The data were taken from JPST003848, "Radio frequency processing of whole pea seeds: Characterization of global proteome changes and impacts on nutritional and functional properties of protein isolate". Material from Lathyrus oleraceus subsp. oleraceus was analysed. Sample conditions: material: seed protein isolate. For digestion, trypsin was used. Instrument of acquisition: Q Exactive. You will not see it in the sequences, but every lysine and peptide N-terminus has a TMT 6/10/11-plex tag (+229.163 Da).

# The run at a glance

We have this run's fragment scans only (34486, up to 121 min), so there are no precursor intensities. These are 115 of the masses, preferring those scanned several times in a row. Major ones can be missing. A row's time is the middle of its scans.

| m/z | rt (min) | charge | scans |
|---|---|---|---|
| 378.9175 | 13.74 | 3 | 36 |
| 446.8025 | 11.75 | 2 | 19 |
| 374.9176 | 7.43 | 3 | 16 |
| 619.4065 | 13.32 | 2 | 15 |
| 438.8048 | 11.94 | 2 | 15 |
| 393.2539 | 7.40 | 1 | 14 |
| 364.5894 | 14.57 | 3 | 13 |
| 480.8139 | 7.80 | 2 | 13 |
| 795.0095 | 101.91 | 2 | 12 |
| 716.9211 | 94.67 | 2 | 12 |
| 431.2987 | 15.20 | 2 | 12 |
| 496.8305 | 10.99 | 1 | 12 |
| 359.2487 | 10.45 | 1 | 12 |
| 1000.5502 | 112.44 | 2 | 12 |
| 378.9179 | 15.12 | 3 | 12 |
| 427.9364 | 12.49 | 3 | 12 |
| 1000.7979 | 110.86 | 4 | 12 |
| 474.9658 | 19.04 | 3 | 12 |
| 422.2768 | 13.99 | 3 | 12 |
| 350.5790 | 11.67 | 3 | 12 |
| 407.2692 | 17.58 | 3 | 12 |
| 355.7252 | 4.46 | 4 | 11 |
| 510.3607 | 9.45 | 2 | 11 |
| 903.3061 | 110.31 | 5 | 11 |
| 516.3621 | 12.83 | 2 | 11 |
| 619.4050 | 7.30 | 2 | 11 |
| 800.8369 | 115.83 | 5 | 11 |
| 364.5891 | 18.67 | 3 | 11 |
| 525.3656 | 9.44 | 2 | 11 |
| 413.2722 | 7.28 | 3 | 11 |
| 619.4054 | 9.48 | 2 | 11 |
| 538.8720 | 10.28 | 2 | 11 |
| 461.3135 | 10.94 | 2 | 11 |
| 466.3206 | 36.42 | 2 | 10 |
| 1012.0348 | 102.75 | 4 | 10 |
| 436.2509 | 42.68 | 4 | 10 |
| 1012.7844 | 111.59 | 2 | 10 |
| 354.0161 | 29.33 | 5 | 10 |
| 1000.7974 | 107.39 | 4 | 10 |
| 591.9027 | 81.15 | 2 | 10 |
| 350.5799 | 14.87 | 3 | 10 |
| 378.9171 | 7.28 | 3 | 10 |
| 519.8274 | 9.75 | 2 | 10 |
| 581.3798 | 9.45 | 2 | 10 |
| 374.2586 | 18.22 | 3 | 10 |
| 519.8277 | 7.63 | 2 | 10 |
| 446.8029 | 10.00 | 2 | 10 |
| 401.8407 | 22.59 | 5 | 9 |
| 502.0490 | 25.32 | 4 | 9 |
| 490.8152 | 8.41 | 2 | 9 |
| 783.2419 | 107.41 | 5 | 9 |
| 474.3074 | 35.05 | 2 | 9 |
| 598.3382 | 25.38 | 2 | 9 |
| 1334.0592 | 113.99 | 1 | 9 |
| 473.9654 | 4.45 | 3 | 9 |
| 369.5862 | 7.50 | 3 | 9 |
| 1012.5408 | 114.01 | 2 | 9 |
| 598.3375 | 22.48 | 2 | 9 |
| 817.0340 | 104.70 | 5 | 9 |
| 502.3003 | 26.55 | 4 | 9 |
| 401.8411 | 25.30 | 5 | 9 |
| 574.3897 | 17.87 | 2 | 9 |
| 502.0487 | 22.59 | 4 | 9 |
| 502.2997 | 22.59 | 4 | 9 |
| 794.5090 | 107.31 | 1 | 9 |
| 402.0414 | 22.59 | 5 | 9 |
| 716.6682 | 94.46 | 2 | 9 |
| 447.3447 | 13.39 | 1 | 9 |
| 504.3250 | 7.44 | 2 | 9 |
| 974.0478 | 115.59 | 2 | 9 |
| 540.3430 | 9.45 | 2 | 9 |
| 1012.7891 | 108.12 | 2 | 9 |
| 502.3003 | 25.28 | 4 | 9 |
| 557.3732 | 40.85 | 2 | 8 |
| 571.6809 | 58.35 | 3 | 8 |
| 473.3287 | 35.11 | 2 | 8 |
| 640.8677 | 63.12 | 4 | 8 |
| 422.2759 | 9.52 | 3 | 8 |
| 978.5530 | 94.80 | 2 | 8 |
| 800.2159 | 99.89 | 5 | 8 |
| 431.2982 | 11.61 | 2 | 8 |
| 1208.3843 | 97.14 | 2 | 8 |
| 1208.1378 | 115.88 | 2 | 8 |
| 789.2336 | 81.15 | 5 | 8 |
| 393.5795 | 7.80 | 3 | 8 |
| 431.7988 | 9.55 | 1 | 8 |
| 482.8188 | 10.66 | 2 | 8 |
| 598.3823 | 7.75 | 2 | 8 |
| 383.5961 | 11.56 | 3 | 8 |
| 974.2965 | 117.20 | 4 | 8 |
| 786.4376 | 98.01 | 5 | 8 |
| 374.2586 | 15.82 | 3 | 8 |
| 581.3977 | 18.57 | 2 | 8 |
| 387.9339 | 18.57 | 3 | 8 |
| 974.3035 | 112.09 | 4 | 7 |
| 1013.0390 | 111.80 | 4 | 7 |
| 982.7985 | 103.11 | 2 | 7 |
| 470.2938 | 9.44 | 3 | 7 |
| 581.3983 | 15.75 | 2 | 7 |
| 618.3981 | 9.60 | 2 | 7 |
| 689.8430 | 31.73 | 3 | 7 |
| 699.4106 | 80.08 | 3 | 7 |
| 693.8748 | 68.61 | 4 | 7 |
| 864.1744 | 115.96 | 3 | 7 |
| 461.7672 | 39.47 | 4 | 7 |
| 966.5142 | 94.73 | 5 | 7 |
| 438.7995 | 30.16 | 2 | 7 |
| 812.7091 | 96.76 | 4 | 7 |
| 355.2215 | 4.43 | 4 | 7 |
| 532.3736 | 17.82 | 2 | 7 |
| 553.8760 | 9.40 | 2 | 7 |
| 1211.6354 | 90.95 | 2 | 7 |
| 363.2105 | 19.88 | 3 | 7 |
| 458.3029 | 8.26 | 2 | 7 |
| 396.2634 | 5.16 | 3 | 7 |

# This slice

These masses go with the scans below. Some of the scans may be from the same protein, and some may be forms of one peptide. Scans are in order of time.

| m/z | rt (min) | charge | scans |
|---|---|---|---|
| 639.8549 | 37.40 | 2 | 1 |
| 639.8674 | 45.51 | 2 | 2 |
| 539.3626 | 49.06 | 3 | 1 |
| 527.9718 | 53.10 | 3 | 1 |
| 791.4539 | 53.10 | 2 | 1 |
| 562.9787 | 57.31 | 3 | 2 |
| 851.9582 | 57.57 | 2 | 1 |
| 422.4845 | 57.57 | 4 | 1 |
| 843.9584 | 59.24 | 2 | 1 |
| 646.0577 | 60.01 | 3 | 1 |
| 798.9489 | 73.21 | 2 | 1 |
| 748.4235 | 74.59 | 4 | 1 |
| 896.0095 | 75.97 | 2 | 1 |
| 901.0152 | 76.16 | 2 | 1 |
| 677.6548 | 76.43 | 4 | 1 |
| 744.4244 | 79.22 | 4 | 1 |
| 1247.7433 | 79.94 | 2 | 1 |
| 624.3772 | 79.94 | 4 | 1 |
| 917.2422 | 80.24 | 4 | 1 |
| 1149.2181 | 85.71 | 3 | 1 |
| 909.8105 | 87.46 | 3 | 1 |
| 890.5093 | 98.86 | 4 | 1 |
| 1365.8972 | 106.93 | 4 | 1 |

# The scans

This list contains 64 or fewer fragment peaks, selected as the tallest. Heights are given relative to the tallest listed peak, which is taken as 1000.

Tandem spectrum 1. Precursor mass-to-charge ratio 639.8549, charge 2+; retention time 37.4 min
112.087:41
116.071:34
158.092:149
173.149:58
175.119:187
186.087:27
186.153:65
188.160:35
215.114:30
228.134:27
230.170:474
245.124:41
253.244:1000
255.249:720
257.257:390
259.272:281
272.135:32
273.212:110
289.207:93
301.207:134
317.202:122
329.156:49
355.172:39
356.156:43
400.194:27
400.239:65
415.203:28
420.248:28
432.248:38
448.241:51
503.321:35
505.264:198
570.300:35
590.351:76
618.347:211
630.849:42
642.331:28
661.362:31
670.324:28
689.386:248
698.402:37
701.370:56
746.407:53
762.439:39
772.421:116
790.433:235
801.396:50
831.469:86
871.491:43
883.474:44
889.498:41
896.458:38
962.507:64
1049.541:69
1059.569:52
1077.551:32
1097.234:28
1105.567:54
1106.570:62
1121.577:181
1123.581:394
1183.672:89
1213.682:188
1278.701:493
Proposed sequence: SMGLATVQSR
Confidence in the match: confident, 99%
From: Cytoplasmic 60S subunit biogenesis factor REI1 1 (KIW84_060892, A0A9D5A5X3)
Fragment assignments: 175.119 is y1, 661.362 is y6, 831.469 is y8, 962.507 is y9, 317.202 is b1, 448.241 is b2, 505.264 is b3, 618.347 is b4, 689.386 is b5, 790.433 is b6, 889.498 is b7, 158.092 is y1-NH3, 245.124 is y2-NH3, 772.421 is b6-H2O, 871.491 is b7-H2O, 289.207 is a1, 420.248 is a2, 590.351 is a4, 762.439 is a6, 630.849 is precursor-H2O²⁺, 1278.701 is precursor, 112.087 is immonium R-NH3, 230.170 is intact tag

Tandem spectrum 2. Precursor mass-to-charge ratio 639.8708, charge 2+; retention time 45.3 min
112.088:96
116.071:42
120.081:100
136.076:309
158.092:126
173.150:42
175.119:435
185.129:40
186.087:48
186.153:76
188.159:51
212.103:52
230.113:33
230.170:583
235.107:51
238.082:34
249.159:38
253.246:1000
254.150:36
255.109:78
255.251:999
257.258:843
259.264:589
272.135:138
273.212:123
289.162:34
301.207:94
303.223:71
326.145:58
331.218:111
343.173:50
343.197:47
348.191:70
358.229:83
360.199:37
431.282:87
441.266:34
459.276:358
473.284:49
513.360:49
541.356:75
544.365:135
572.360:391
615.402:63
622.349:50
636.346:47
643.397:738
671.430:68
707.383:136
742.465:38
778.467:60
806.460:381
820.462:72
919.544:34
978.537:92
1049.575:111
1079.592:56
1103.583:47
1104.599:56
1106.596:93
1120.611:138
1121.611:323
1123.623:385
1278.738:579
Proposed sequence: TQLVATFNR
Confidence in the match: confident, 99%
From: Annexin (KIW84_056064, A0A9D4WX61)
Fragment assignments: 175.119 is y1, 289.162 is y2, 707.383 is y6, 820.462 is y7, 331.218 is b1, 459.276 is b2, 572.360 is b3, 671.430 is b4, 742.465 is b5, 158.092 is y1-NH3, 272.135 is y2-NH3, 441.266 is b2-H2O, 303.223 is a1, 431.282 is a2, 544.365 is a3, 1278.738 is precursor, 112.088 is immonium R-NH3, 120.081 is immonium F, 230.170 is intact tag

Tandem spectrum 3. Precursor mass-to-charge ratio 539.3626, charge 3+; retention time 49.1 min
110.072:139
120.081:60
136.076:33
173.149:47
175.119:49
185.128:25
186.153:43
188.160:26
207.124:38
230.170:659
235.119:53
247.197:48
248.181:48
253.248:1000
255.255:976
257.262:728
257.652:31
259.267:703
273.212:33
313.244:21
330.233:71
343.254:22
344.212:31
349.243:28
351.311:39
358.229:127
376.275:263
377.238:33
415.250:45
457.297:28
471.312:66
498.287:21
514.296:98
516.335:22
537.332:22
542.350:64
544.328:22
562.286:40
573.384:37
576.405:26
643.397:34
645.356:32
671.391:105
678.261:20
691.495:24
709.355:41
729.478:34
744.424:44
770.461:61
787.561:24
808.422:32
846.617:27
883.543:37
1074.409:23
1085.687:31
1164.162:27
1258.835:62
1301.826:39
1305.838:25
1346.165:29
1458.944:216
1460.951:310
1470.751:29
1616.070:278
Proposed sequence: QLAEVLKK
Confidence in the match: fairly confident, 90%
From: GrpE protein homolog (KIW84_054875, A0A9D5AJ24)
Fragment assignments: 376.275 is y1, 846.617 is y3, 573.384 is y6²⁺, 358.229 is b1, 471.312 is b2, 542.350 is b3, 671.391 is b4, 770.461 is b5, 883.543 is b6, 330.233 is a1, 643.397 is a4, 1616.070 is precursor, 230.170 is intact tag

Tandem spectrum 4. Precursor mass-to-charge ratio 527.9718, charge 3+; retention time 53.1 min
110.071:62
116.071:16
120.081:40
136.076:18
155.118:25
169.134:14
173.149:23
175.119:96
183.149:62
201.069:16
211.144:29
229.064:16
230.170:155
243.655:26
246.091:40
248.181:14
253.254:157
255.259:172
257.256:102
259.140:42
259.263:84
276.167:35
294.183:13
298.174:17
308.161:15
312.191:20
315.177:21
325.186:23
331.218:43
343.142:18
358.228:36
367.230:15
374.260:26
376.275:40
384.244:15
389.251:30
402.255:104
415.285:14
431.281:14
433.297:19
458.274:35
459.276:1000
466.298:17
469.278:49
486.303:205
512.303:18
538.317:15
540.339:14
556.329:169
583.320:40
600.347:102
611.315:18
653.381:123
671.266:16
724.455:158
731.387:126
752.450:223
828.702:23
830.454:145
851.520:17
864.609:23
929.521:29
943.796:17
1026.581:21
Proposed sequence: TAGPPVVMNPITR
Confidence in the match: confident, 99%
From: Uncharacterized protein (KIW84_032485, A0A9D5B1X2)
Fragment assignments: 175.119 is y1, 276.167 is y2, 389.251 is y3, 486.303 is y4, 243.655 is y4²⁺, 600.347 is y5, 731.387 is y6, 830.454 is y7, 929.521 is y8, 1026.581 is y9, 331.218 is b1, 402.255 is b2, 459.276 is b3, 556.329 is b4, 653.381 is b5, 752.450 is b6, 851.520 is b7, 259.140 is y2-NH3, 469.278 is y4-NH3, 583.320 is y5-NH3, 384.244 is b2-H2O, 538.317 is b4-H2O, 374.260 is a2, 431.281 is a3, 724.455 is a6, 183.149 is int. PI-CO, 211.144 is int. PI, 246.091 is int. MN, 294.183 is int. PPV, 312.191 is int. PIT, 325.186 is int. NPI, 343.142 is int. MNP, 230.170 is intact tag

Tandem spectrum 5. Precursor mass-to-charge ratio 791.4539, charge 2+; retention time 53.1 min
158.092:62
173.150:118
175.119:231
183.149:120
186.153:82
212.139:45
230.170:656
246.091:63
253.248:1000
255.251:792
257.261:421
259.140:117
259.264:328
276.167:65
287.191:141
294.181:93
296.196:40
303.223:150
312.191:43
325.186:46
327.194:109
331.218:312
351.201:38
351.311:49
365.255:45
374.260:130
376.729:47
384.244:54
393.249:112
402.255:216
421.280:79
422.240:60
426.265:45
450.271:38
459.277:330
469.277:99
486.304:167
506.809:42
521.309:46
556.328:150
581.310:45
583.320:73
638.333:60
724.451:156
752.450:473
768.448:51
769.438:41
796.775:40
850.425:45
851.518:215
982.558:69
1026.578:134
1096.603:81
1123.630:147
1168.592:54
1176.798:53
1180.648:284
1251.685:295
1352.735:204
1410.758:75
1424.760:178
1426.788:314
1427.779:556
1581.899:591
The same neutral mass as scan 4, in a different charge state and at about the same time. Shared peaks include that scan's b3, b4, b6, b7, y1, y2, y4 and y9.
Proposed sequence: TAGPPVVMNPITR
Confidence in the match: confident, 99%
From: Uncharacterized protein (KIW84_032485, A0A9D5B1X2)
Fragment assignments: 175.119 is y1, 276.167 is y2, 486.304 is y4, 1026.578 is y9, 1123.630 is y10, 1180.648 is y11, 1251.685 is y12, 331.218 is b1, 402.255 is b2, 459.277 is b3, 556.328 is b4, 752.450 is b6, 851.518 is b7, 982.558 is b8, 1096.603 is b9, 158.092 is y1-NH3, 259.140 is y2-NH3, 469.277 is y4-NH3, 583.320 is y5-NH3, 384.244 is b2-H2O, 303.223 is a1, 374.260 is a2, 724.451 is a6, 1581.899 is precursor, 294.181 is int. PPV, 296.196 is int. PVV, 312.191 is int. PIT, 325.186 is int. NPI, 351.201 is int. GPPV, 393.249 is int. PPVV, 638.333 is int. PPVVMN, 230.170 is intact tag

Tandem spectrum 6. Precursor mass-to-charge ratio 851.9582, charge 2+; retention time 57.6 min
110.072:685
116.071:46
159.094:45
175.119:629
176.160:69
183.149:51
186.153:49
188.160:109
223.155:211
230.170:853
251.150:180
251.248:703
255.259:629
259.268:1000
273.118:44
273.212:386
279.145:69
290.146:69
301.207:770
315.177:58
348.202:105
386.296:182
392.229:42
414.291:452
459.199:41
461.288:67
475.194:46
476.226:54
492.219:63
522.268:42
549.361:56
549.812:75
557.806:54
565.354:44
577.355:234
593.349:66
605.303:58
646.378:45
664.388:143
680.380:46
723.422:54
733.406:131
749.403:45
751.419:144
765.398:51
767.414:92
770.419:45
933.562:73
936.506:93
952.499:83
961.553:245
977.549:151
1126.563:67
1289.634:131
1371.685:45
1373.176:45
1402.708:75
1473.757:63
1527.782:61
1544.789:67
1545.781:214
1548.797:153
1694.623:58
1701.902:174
Proposed sequence: ALYSSPIHIW[Oxidation]DR
Confidence in the match: leaning, 70%
From: Lectin (LECA, P02867), if the peptide is right
Fragment assignments: 175.119 is y1, 290.146 is y2, 492.219 is y3, 605.303 is y4, 952.499 is y7, 1126.563 is y9, 1289.634 is y10, 1402.708 is y11, 301.207 is b1, 414.291 is b2, 577.355 is b3, 664.388 is b4, 751.419 is b5, 961.553 is b7, 549.812 is b8²⁺, 273.118 is y2-NH3, 475.194 is y3-NH3, 646.378 is b4-H2O, 733.406 is b5-H2O, 273.212 is a1, 386.296 is a2, 549.361 is a3, 723.422 is a5, 933.562 is a7, 223.155 is int. IH-CO, 251.150 is int. IH, 348.202 is int. PIH, 461.288 is int. PIHI, 110.072 is immonium H, 159.094 is immonium W, 230.170 is intact tag

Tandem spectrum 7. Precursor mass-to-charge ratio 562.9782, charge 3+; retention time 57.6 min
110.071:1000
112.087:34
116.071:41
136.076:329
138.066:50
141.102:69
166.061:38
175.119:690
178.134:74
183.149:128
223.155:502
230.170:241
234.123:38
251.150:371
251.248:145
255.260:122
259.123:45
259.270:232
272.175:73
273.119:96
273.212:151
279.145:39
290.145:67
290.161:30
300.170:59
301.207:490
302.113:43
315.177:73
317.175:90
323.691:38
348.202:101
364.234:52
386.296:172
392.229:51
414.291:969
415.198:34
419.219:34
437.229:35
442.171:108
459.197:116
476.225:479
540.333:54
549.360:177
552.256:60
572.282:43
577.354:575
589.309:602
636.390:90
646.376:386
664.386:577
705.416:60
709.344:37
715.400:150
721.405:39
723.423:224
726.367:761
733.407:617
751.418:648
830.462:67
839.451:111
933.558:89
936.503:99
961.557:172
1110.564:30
Proposed sequence: ALYSSPIHIWDR
Confidence in the match: confident, 99%
From: Lectin (LECA, P02867)
Fragment assignments: 175.119 is y1, 290.145 is y2, 476.225 is y3, 589.309 is y4, 726.367 is y5, 839.451 is y6, 936.503 is y7, 1110.564 is y9, 301.207 is b1, 414.291 is b2, 577.354 is b3, 664.386 is b4, 751.418 is b5, 961.557 is b7, 273.119 is y2-NH3, 459.197 is y3-NH3, 572.282 is y4-NH3, 709.344 is y5-NH3, 646.376 is b4-H2O, 733.407 is b5-H2O, 830.462 is b6-H2O, 273.212 is a1, 386.296 is a2, 549.360 is a3, 636.390 is a4, 723.423 is a5, 933.558 is a7, 223.155 is int. IH-CO, 251.150 is int. IH, 272.175 is int. IW-CO, 300.170 is int. IW, 302.113 is int. WD, 348.202 is int. PIH, 364.234 is int. IHI, 415.198 is int. IWD, 437.229 is int. HIW, 552.256 is int. HIWD, 110.071 is immonium H, 112.087 is immonium R-NH3, 136.076 is immonium Y, 230.170 is intact tag

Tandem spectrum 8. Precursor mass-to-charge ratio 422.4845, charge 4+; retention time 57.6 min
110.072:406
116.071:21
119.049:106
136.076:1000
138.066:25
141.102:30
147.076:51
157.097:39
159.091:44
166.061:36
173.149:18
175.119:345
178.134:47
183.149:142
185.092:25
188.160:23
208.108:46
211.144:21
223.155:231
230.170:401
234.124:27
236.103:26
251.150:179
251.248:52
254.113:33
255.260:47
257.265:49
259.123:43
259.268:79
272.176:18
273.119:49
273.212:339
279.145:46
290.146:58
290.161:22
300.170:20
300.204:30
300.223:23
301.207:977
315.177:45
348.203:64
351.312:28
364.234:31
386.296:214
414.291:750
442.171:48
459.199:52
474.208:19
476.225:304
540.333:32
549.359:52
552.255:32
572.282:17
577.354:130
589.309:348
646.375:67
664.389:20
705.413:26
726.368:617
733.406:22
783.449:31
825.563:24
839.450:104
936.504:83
Same neutral mass as scan 7, in a different charge state and at about the same time. The peaks in common include scan 7's b4, y1, y2, y3, y4, y5, y6 and y7.
Proposed sequence: ALYSSPIHIWDR
Confidence in the match: confident, 99%
From: Lectin (LECA, P02867)
Fragment assignments: 175.119 is y1, 290.146 is y2, 476.225 is y3, 589.309 is y4, 726.368 is y5, 839.450 is y6, 936.504 is y7, 301.207 is b1, 414.291 is b2, 577.354 is b3, 664.389 is b4, 273.119 is y2-NH3, 459.199 is y3-NH3, 572.282 is y4-NH3, 646.375 is b4-H2O, 733.406 is b5-H2O, 273.212 is a1, 386.296 is a2, 549.359 is a3, 157.097 is int. SP-CO, 183.149 is int. PI-CO, 185.092 is int. SP, 211.144 is int. PI, 223.155 is int. IH-CO, 251.150 is int. IH, 272.176 is int. IW-CO, 300.170 is int. IW, 348.203 is int. PIH, 364.234 is int. IHI, 552.255 is int. HIWD, 110.072 is immonium H, 136.076 is immonium Y, 159.091 is immonium W, 230.170 is intact tag

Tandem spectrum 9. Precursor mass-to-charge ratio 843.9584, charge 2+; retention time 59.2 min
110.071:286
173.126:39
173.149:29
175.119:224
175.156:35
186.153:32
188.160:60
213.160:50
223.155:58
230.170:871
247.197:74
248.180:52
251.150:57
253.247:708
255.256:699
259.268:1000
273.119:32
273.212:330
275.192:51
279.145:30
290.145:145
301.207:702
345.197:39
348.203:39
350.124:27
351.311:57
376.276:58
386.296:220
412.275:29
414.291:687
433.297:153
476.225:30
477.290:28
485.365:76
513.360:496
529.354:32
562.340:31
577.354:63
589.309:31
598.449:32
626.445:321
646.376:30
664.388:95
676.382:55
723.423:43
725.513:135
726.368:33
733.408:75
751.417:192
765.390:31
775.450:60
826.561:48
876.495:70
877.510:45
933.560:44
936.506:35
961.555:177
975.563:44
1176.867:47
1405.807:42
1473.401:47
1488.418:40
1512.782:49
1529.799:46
The same neutral mass as scan 8, in a different charge state, but 2 min later. Recurring here: that scan's b3, b4, y1, y2, y3, y4, y5 and y7.
Proposed sequence: ALYSSPIHIWDR
Confidence in the match: confident, 99%
From: Lectin (LECA, P02867)
Fragment assignments: 175.119 is y1, 290.145 is y2, 476.225 is y3, 589.309 is y4, 726.368 is y5, 936.506 is y7, 301.207 is b1, 414.291 is b2, 577.354 is b3, 664.388 is b4, 751.417 is b5, 961.555 is b7, 273.119 is y2-NH3, 646.376 is b4-H2O, 733.408 is b5-H2O, 273.212 is a1, 386.296 is a2, 723.423 is a5, 933.560 is a7, 348.203 is int. PIH, 110.071 is immonium H, 230.170 is intact tag

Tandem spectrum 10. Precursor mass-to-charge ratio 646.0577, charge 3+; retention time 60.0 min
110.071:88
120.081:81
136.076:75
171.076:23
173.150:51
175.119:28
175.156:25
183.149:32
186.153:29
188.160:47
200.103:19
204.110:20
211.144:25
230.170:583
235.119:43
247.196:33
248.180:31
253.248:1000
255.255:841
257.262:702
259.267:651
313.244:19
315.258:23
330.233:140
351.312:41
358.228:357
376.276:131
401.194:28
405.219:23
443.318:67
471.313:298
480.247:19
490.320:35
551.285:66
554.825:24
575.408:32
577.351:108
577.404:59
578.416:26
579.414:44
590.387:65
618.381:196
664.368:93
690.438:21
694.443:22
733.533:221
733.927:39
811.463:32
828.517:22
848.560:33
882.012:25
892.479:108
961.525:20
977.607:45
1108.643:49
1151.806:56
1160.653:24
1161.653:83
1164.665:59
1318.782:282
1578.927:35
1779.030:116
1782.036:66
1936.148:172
Proposed sequence: QLFPLMEDKK
Confidence in the match: confident, 99%
From: O-fucosyltransferase family protein (KIW84_022988, A0A9D4YDU1)
Fragment assignments: 376.276 is y1, 733.533 is y2, 848.560 is y3, 977.607 is y4, 1108.643 is y5, 554.825 is y5²⁺, 1318.782 is y7, 1578.927 is y9, 358.228 is b1, 471.313 is b2, 618.381 is b3, 828.517 is b5, 330.233 is a1, 443.318 is a2, 590.387 is a3, 1936.148 is precursor, 120.081 is immonium F, 230.170 is intact tag

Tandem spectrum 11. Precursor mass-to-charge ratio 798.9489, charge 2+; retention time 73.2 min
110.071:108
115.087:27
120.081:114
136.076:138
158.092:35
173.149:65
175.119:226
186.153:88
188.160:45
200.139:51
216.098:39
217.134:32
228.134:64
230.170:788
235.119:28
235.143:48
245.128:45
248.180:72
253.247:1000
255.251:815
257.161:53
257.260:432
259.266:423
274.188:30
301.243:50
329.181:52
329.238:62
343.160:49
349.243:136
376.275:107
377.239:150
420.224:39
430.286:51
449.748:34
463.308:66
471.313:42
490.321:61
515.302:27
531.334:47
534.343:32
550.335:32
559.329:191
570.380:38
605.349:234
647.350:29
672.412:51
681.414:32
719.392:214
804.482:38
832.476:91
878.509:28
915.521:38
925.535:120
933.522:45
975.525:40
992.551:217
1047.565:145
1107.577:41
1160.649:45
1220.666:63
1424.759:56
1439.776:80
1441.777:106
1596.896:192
Proposed sequence: FLDNLTNIYVR
Confidence in the match: confident, 99%
From: isoleucine--tRNA ligase (KIW84_073892, A0A9D4VQP5)
Fragment assignments: 175.119 is y1, 274.188 is y2, 550.335 is y4, 878.509 is y7, 992.551 is y8, 1107.577 is y9, 1220.666 is y10, 377.239 is b1, 490.321 is b2, 605.349 is b3, 719.392 is b4, 832.476 is b5, 933.522 is b6, 1047.565 is b7, 1160.649 is b8, 158.092 is y1-NH3, 257.161 is y2-NH3, 420.224 is y3-NH3, 647.350 is y5-NH3, 975.525 is y8-NH3, 915.521 is b6-H2O, 349.243 is a1, 804.482 is a5, 1596.896 is precursor, 329.181 is int. NLT, 343.160 is int. LDN, 120.081 is immonium F, 136.076 is immonium Y, 230.170 is intact tag

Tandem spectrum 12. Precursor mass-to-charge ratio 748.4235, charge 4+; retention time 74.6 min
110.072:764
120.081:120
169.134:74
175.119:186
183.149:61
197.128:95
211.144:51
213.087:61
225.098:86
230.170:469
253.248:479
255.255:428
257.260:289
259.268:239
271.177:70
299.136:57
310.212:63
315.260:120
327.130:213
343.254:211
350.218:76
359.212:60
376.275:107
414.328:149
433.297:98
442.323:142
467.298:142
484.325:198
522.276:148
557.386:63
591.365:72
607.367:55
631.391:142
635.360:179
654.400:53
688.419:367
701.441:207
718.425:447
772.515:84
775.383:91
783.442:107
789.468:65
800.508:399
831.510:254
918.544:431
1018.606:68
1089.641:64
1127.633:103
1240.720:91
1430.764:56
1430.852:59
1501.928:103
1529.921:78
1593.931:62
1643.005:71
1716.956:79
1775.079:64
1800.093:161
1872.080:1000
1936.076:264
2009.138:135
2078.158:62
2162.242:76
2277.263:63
Proposed sequence: LVM[Oxidation]EEAPLRPLVLGGDHSISFPVIR
Confidence in the match: fairly confident, 90%
From: arginase (KIW84_076429, A0A9D4VY69)
Fragment assignments: 175.119 is y1, 484.325 is y4, 631.391 is y5, 718.425 is y6, 831.510 is y7, 918.544 is y8, 343.254 is b1, 442.323 is b2, 1593.931 is b12, 1936.076 is b16, 271.177 is y2-NH3, 467.298 is y4-NH3, 654.400 is b4-CH4SO, 783.442 is b5-CH4SO, 1430.852 is b11-CH4SO, 1529.921 is b12-CH4SO, 1643.005 is b13-CH4SO, 1872.080 is b16-CH4SO, 2009.138 is b17-CH4SO, 315.260 is a1, 414.328 is a2, 310.212 is int. PLV, 110.072 is immonium H, 120.081 is immonium F, 230.170 is intact tag

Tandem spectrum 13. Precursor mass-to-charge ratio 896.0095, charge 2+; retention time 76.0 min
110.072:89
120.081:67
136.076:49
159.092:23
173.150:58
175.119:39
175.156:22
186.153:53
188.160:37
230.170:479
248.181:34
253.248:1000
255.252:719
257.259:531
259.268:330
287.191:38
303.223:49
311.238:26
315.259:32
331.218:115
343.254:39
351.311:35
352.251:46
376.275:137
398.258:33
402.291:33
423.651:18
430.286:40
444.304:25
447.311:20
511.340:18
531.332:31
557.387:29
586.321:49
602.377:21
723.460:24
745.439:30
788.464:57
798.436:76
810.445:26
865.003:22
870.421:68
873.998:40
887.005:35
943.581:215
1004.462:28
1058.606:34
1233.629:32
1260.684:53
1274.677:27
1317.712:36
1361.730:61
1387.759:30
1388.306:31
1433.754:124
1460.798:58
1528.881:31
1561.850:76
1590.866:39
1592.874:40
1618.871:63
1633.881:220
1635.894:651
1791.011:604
Proposed sequence: TVTAMDVVYALK, carrying a sodium ion in place of a proton (+21.982 Da) at an undetermined site
Confidence in the match: tentative, 40%
From: Histone H4 (P62788), if the peptide is right
Fragment assignments: 376.275 is y1, 723.460 is y4, 1058.606 is y7, 1260.684 is y9, 1361.730 is y10, 1460.798 is y11, 331.218 is b1, 430.286 is b2, 531.332 is b3, 602.377 is b4, 870.421 is b6, 586.321 is y8-H2O²⁺, 303.223 is a1, 402.291 is a2, 887.005 is precursor-H2O²⁺, 1791.011 is precursor, 136.076 is immonium Y, 230.170 is intact tag

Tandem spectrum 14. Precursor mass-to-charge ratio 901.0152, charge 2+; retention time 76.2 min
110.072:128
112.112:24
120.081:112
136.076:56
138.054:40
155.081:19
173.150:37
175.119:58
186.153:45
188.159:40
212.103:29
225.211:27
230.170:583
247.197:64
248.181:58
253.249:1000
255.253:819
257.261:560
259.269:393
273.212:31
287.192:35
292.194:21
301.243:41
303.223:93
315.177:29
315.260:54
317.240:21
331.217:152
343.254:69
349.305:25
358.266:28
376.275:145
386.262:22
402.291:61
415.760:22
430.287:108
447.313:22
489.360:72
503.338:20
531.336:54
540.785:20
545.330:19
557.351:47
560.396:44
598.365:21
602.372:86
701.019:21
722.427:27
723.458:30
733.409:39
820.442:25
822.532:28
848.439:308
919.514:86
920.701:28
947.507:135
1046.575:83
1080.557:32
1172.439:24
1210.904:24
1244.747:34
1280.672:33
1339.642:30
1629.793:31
Proposed sequence: TVTSM[Oxidation]DVVYALK
Confidence in the match: fairly confident, 90%
From: a variant or close relative of Histone H4 (P62788)
Fragment assignments: 376.275 is y1, 489.360 is y2, 560.396 is y3, 723.458 is y4, 822.532 is y5, 331.217 is b1, 430.287 is b2, 531.336 is b3, 358.266 is y1-H2O, 303.223 is a1, 402.291 is a2, 503.338 is a3, 136.076 is immonium Y, 230.170 is intact tag

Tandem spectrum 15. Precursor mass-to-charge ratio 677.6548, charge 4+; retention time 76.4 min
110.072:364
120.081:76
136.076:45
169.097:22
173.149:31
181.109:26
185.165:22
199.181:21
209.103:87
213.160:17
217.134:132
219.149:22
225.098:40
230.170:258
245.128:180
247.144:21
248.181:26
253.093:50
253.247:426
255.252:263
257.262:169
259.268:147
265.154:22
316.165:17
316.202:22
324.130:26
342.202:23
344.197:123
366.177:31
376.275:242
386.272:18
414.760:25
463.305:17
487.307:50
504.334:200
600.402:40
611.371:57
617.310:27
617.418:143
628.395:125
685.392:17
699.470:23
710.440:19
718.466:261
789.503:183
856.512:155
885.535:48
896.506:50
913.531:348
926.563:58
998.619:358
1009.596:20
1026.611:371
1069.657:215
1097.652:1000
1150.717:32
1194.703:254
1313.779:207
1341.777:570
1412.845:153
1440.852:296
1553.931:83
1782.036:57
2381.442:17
Proposed sequence: RLEVEGLAPFVLLDHATLQK
Confidence in the match: confident, 99%
From: isoleucine--tRNA ligase (KIW84_073892, A0A9D4VQP5)
Fragment assignments: 376.275 is y1, 504.334 is y2, 617.418 is y3, 718.466 is y4, 789.503 is y5, 926.563 is y6, 386.272 is b1, 628.395 is b3, 856.512 is b5, 913.531 is b6, 1026.611 is b7, 1097.652 is b8, 1194.703 is b9, 1341.777 is b10, 1440.852 is b11, 1553.931 is b12, 1782.036 is b14, 487.307 is y2-NH3, 611.371 is b3-NH3, 710.440 is b4-NH3, 896.506 is b6-NH3, 1009.596 is b7-NH3, 600.402 is a3, 885.535 is a6, 998.619 is a7, 1069.657 is a8, 1313.779 is a10, 1412.845 is a11, 169.097 is int. AP, 181.109 is int. HA-CO, 185.165 is int. VL-CO, 209.103 is int. HA, 213.160 is int. VL, 217.134 is int. PF-CO, 219.149 is int. FV-CO, 225.098 is int. DH-CO, 245.128 is int. PF, 247.144 is int. FV, 253.093 is int. DH, 316.165 is int. APF, 324.130 is int. DHA, 342.202 is int. LEV, 344.197 is int. PFV, 366.177 is int. LDH, 685.392 is int. PFVLLD, 110.072 is immonium H, 120.081 is immonium F, 230.170 is intact tag

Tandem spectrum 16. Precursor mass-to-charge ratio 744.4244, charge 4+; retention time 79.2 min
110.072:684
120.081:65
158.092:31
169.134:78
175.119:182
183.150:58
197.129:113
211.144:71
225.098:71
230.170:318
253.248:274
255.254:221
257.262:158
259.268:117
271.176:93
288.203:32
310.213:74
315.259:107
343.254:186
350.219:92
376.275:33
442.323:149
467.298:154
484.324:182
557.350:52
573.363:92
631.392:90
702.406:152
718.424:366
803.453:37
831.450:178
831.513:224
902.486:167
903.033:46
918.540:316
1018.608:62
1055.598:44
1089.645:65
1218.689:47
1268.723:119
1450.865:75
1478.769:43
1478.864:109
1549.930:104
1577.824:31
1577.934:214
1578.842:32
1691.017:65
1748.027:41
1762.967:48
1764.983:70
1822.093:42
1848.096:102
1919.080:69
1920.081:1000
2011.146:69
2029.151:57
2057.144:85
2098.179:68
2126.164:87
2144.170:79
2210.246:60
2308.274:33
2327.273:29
Compared with scan 12, the neutral mass is about 16.00 Da lighter. Recurring here: scan 12's b1, b2, y1, y4, y5, y6, y7 and y8. Shifted by that mass: scan 12's b12 to 1577.934, b16 to 1920.081.
Proposed sequence: LVMEEAPLRPLVLGGDHSISFPVIR
Confidence in the match: confident, 99%
From: arginase (KIW84_076429, A0A9D4VY69)
Fragment assignments: 175.119 is y1, 288.203 is y2, 484.324 is y4, 631.392 is y5, 718.424 is y6, 831.513 is y7, 918.540 is y8, 1055.598 is y9, 343.254 is b1, 442.323 is b2, 573.363 is b3, 702.406 is b4, 831.450 is b5, 902.486 is b6, 1268.723 is b9, 1478.864 is b11, 1577.934 is b12, 1691.017 is b13, 1748.027 is b14, 903.033 is b15²⁺, 1920.081 is b16, 2057.144 is b17, 2144.170 is b18, 158.092 is y1-NH3, 271.176 is y2-NH3, 467.298 is y4-NH3, 2126.164 is b18-H2O, 2327.273 is b20-NH3, 315.259 is a1, 803.453 is a5, 1450.865 is a11, 1549.930 is a12, 2029.151 is a17, 169.134 is int. PV-CO, 183.150 is int. PL-CO, 197.129 is int. PV, 211.144 is int. PL, 225.098 is int. HS, 310.213 is int. PLV, 110.072 is immonium H, 120.081 is immonium F, 230.170 is intact tag

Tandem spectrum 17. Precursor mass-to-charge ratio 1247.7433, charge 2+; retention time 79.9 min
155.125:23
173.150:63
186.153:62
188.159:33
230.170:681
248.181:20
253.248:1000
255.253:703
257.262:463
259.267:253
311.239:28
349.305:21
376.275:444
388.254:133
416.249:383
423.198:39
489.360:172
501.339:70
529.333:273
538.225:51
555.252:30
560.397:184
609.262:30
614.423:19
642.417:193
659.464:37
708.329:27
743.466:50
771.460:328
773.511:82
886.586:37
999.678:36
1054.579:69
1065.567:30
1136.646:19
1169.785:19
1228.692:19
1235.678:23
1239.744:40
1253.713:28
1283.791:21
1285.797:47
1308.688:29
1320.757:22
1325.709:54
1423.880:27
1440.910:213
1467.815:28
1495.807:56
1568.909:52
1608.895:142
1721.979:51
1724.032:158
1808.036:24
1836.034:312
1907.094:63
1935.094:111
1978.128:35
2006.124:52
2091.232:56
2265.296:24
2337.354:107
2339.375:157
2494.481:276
Proposed sequence: WILEPADRDAVLINVAIK
Confidence in the match: confident, 99%
From: Annexin (KIW84_056064, A0A9D4WX61)
Fragment assignments: 376.275 is y1, 489.360 is y2, 560.397 is y3, 659.464 is y4, 773.511 is y5, 886.586 is y6, 999.678 is y7, 1169.785 is y9, 1440.910 is y11, 1724.032 is y14, 416.249 is b1, 529.333 is b2, 642.417 is b3, 771.460 is b4, 1054.579 is b7, 1325.709 is b9, 1495.807 is b11, 1608.895 is b12, 1721.979 is b13, 1836.034 is b14, 1935.094 is b15, 2006.124 is b16, 1423.880 is y11-NH3, 1308.688 is b9-NH3, 388.254 is a1, 501.339 is a2, 614.423 is a3, 743.466 is a4, 1467.815 is a11, 1808.036 is a14, 1907.094 is a15, 1978.128 is a16, 2494.481 is precursor, 555.252 is int. PADRD, 230.170 is intact tag

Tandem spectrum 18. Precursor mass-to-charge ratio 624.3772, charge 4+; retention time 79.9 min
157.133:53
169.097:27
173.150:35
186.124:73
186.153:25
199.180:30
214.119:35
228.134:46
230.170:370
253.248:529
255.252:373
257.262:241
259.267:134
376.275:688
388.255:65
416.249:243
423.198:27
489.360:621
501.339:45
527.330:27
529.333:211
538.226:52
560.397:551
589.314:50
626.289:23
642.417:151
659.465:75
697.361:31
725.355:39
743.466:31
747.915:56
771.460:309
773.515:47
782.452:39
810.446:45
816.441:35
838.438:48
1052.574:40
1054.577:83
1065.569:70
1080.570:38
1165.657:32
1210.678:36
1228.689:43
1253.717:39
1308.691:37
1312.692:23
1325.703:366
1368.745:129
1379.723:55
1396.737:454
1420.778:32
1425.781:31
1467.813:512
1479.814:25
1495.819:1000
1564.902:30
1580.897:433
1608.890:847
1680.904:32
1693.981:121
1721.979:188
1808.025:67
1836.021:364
The same neutral mass as scan 17, at another charge and at about the same time. Shared peaks include that scan's b12, b13, b14, y1, y2, y3, y4 and y5.
Proposed sequence: WILEPADRDAVLINVAIK
Confidence in the match: confident, 99%
From: Annexin (KIW84_056064, A0A9D4WX61)
Fragment assignments: 376.275 is y1, 489.360 is y2, 560.397 is y3, 659.465 is y4, 773.515 is y5, 416.249 is b1, 529.333 is b2, 642.417 is b3, 771.460 is b4, 1054.577 is b7, 1210.678 is b8, 1325.703 is b9, 1396.737 is b10, 1495.819 is b11, 1608.890 is b12, 1721.979 is b13, 1836.021 is b14, 1379.723 is b10-NH3, 388.255 is a1, 501.339 is a2, 743.466 is a4, 1368.745 is a10, 1467.813 is a11, 1580.897 is a12, 1693.981 is a13, 1808.025 is a14, 169.097 is int. PA, 186.124 is int. NV-CO, 214.119 is int. NV, 228.134 is int. IN, 626.289 is int. PADRDA, 230.170 is intact tag

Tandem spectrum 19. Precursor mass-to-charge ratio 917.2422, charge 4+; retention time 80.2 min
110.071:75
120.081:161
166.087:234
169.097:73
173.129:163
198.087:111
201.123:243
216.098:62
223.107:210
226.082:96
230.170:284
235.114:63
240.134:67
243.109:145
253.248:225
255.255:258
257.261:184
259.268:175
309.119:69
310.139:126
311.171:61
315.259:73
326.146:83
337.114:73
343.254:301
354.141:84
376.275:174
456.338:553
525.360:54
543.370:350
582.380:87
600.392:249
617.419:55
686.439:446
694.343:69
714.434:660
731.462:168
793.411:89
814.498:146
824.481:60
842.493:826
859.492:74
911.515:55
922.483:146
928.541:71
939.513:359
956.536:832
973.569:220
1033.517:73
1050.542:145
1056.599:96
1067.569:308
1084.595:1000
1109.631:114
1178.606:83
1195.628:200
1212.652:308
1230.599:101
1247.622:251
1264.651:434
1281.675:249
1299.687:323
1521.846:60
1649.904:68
Proposed sequence: AITTGWLHPSINQFNPEPAVDFDTVPNVK
Confidence in the match: tentative, 60%
From: 3-oxoacyl-[acyl-carrier-protein] synthase I, chloroplastic (KIW84_072307, A0A9D4VL38), if the peptide is right
Fragment assignments: 376.275 is y1, 686.439 is y4, 859.492 is b6, 1109.631 is b8, 1178.606 is y19-NH3²⁺, 110.071 is immonium H, 120.081 is immonium F, 230.170 is intact tag

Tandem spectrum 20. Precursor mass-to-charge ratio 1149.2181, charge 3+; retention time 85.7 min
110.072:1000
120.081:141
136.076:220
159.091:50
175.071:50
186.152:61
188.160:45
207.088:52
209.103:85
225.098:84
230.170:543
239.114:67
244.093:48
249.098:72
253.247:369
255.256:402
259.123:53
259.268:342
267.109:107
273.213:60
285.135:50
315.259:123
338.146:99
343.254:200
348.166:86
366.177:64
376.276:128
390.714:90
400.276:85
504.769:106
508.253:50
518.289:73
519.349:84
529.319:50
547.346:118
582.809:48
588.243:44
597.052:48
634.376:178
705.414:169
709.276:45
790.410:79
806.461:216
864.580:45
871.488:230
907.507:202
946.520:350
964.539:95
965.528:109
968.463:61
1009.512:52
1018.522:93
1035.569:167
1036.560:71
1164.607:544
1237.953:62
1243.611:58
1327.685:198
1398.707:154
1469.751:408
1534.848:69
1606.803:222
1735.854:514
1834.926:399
Proposed sequence: IGFSATTGAEYAAHEVLSWSFHSELSGTSSS
Confidence in the match: confident, 99%
From: Lectin (LECA, P02867)
Fragment assignments: 343.254 is b1, 400.276 is b2, 547.346 is b3, 634.376 is b4, 705.414 is b5, 806.461 is b6, 907.507 is b7, 964.539 is b8, 1035.569 is b9, 1164.607 is b10, 1327.685 is b11, 1398.707 is b12, 1469.751 is b13, 1606.803 is b14, 1735.854 is b15, 1834.926 is b16, 175.071 is y2-H2O, 946.520 is b8-H2O, 315.259 is a1, 519.349 is a3, 207.088 is int. HS-H2O, 209.103 is int. AH, 225.098 is int. HS, 239.114 is int. HE-CO, 249.098 is int. HE-H2O, 267.109 is int. HE, 285.135 is int. FH, 338.146 is int. AHE, 348.166 is int. HEV-H2O, 366.177 is int. HEV, 110.072 is immonium H, 120.081 is immonium F, 136.076 is immonium Y, 159.091 is immonium W, 230.170 is intact tag

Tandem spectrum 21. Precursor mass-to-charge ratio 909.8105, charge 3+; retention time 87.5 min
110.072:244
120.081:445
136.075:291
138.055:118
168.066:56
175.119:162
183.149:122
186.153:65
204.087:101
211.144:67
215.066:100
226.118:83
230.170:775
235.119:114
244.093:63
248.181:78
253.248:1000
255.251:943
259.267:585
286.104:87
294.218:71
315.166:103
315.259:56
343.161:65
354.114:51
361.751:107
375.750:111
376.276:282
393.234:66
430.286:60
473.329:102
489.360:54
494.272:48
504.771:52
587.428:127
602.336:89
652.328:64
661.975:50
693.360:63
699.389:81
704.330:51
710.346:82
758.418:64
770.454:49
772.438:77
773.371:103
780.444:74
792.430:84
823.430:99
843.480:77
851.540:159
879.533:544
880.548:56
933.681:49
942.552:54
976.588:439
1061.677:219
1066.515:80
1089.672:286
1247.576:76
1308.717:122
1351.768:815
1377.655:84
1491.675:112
Proposed sequence: KYEPLFDYFNELSETAFR
Confidence in the match: confident, 99%
From: isoleucine--tRNA ligase (KIW84_073892, A0A9D4VQP5)
Fragment assignments: 175.119 is y1, 494.272 is y4, 710.346 is y6, 823.430 is y7, 1066.515 is y9, 1491.675 is y12, 587.428 is b1, 294.218 is b1²⁺, 375.750 is b2²⁺, 879.533 is b3, 976.588 is b4, 1089.672 is b5, 1351.768 is b7, 851.540 is a3, 1061.677 is a5, 120.081 is immonium F, 136.075 is immonium Y, 230.170 is intact tag

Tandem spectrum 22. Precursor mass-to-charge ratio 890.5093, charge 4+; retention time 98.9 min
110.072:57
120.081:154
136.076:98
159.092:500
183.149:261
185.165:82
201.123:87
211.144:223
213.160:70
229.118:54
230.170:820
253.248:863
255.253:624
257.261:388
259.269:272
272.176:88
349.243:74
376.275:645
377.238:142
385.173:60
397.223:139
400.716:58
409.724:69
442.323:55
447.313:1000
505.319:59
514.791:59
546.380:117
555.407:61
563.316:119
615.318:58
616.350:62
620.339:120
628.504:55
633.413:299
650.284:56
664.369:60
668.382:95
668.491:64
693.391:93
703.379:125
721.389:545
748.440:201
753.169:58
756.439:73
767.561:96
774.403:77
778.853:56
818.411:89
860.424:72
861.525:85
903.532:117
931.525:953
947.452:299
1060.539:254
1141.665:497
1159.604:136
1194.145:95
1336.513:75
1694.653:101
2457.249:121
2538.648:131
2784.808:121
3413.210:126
Proposed sequence: FWGTPLPIWISEDEKEIVVIDSVAK
Confidence in the match: confident, 99%
From: isoleucine--tRNA ligase (KIW84_073892, A0A9D4VQP5)
Fragment assignments: 376.275 is y1, 447.313 is y2, 546.380 is y3, 633.413 is y4, 748.440 is y5, 861.525 is y6, 377.238 is b1, 563.316 is b2, 620.339 is b3, 721.389 is b4, 931.525 is b6, 1141.665 is b8, 1194.145 is b16²⁺, 703.379 is b4-H2O, 349.243 is a1, 693.391 is a4, 903.532 is a6, 183.149 is int. PL-CO, 185.165 is int. IV-CO, 201.123 is int. IS, 211.144 is int. PL, 213.160 is int. IV, 229.118 is int. ID, 397.223 is int. PIW, 616.350 is int. EKE, 120.081 is immonium F, 159.092 is immonium W, 230.170 is intact tag

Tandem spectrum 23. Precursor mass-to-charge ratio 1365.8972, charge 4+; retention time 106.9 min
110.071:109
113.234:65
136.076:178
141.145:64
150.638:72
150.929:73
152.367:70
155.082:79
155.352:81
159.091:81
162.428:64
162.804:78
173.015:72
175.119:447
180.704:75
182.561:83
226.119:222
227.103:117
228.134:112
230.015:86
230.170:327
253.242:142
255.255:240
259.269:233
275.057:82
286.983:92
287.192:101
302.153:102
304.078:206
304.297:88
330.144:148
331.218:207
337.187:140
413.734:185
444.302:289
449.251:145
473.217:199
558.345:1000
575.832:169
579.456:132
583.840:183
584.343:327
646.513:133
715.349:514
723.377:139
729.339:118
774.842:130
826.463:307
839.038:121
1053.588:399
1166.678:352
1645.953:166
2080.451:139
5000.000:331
Proposed sequence: unassigned

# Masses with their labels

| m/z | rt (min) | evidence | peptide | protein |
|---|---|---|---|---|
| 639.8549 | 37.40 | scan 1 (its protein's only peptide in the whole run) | SMGLATVQSR | Cytoplasmic 60S subunit biogenesis factor REI1 1 (A0A9D5A5X3) (rests on one peptide) |
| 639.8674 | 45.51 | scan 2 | TQLVATFNR | Annexin (A0A9D4WX61) |
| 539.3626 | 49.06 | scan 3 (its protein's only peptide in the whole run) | QLAEVLKK | GrpE protein homolog (A0A9D5AJ24) (rests on one peptide) |
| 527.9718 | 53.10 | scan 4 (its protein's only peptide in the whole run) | TAGPPVVMNPITR | Uncharacterized protein (A0A9D5B1X2) (rests on one peptide) |
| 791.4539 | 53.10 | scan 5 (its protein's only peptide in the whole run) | TAGPPVVMNPITR | Uncharacterized protein (A0A9D5B1X2) (rests on one peptide) |
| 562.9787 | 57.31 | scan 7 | ALYSSPIHIWDR | LECA |
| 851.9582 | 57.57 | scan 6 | ALYSSPIHIW[Oxidation]DR (uncertain) | LECA, if the peptide is right |
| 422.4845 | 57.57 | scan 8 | ALYSSPIHIWDR | LECA |
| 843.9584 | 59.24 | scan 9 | ALYSSPIHIWDR | LECA |
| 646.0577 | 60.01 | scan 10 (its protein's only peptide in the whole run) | QLFPLMEDKK | O-fucosyltransferase family protein (A0A9D4YDU1) (rests on one peptide) |
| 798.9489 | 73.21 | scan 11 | FLDNLTNIYVR | isoleucine--tRNA ligase (A0A9D4VQP5) |
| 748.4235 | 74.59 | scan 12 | LVM[Oxidation]EEAPLRPLVLGGDHSISFPVIR | arginase (A0A9D4VY69) |
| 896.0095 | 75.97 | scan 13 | TVTAMDVVYALK, carrying a sodium ion in place of a proton (+21.982 Da) at an undetermined site (only a guess) | Histone H4 (P62788), if the peptide is right |
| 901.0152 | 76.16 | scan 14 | TVTSM[Oxidation]DVVYALK | a variant or close relative of Histone H4 (P62788) |
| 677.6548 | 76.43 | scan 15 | RLEVEGLAPFVLLDHATLQK | isoleucine--tRNA ligase (A0A9D4VQP5) |
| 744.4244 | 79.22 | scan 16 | LVMEEAPLRPLVLGGDHSISFPVIR | arginase (A0A9D4VY69) |
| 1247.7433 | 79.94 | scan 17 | WILEPADRDAVLINVAIK | Annexin (A0A9D4WX61) |
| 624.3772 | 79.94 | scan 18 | WILEPADRDAVLINVAIK | Annexin (A0A9D4WX61) |
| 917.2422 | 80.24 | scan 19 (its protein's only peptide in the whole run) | AITTGWLHPSINQFNPEPAVDFDTVPNVK (uncertain) | 3-oxoacyl-[acyl-carrier-protein] synthase I, chloroplastic (A0A9D4VL38), if the peptide is right (rests on one peptide) |
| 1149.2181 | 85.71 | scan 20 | IGFSATTGAEYAAHEVLSWSFHSELSGTSSS | LECA |
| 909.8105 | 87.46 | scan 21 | KYEPLFDYFNELSETAFR | isoleucine--tRNA ligase (A0A9D4VQP5) |
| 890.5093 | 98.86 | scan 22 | FWGTPLPIWISEDEKEIVVIDSVAK | isoleucine--tRNA ligase (A0A9D4VQP5) |
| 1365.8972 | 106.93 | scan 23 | no label | - |

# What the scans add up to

- Scans 2, 17 and 18: 2 peptides of Annexin (KIW84_056064, A0A9D4WX61). These scans cover residues 79-96 and 199-207 of its 315 residues.
- Scans 7, 8, 9 and 20: 2 peptides of Lectin (LECA, P02867). These scans cover residues 74-85 and 239-269 of its 275 residues. Scan 6 may belong here too.
- Scans 11, 15, 21 and 22: 4 peptides of isoleucine--tRNA ligase (KIW84_073892, A0A9D4VQP5). These scans cover residues 322-339, 494-518, 700-719 and 758-768 of its 1180 residues.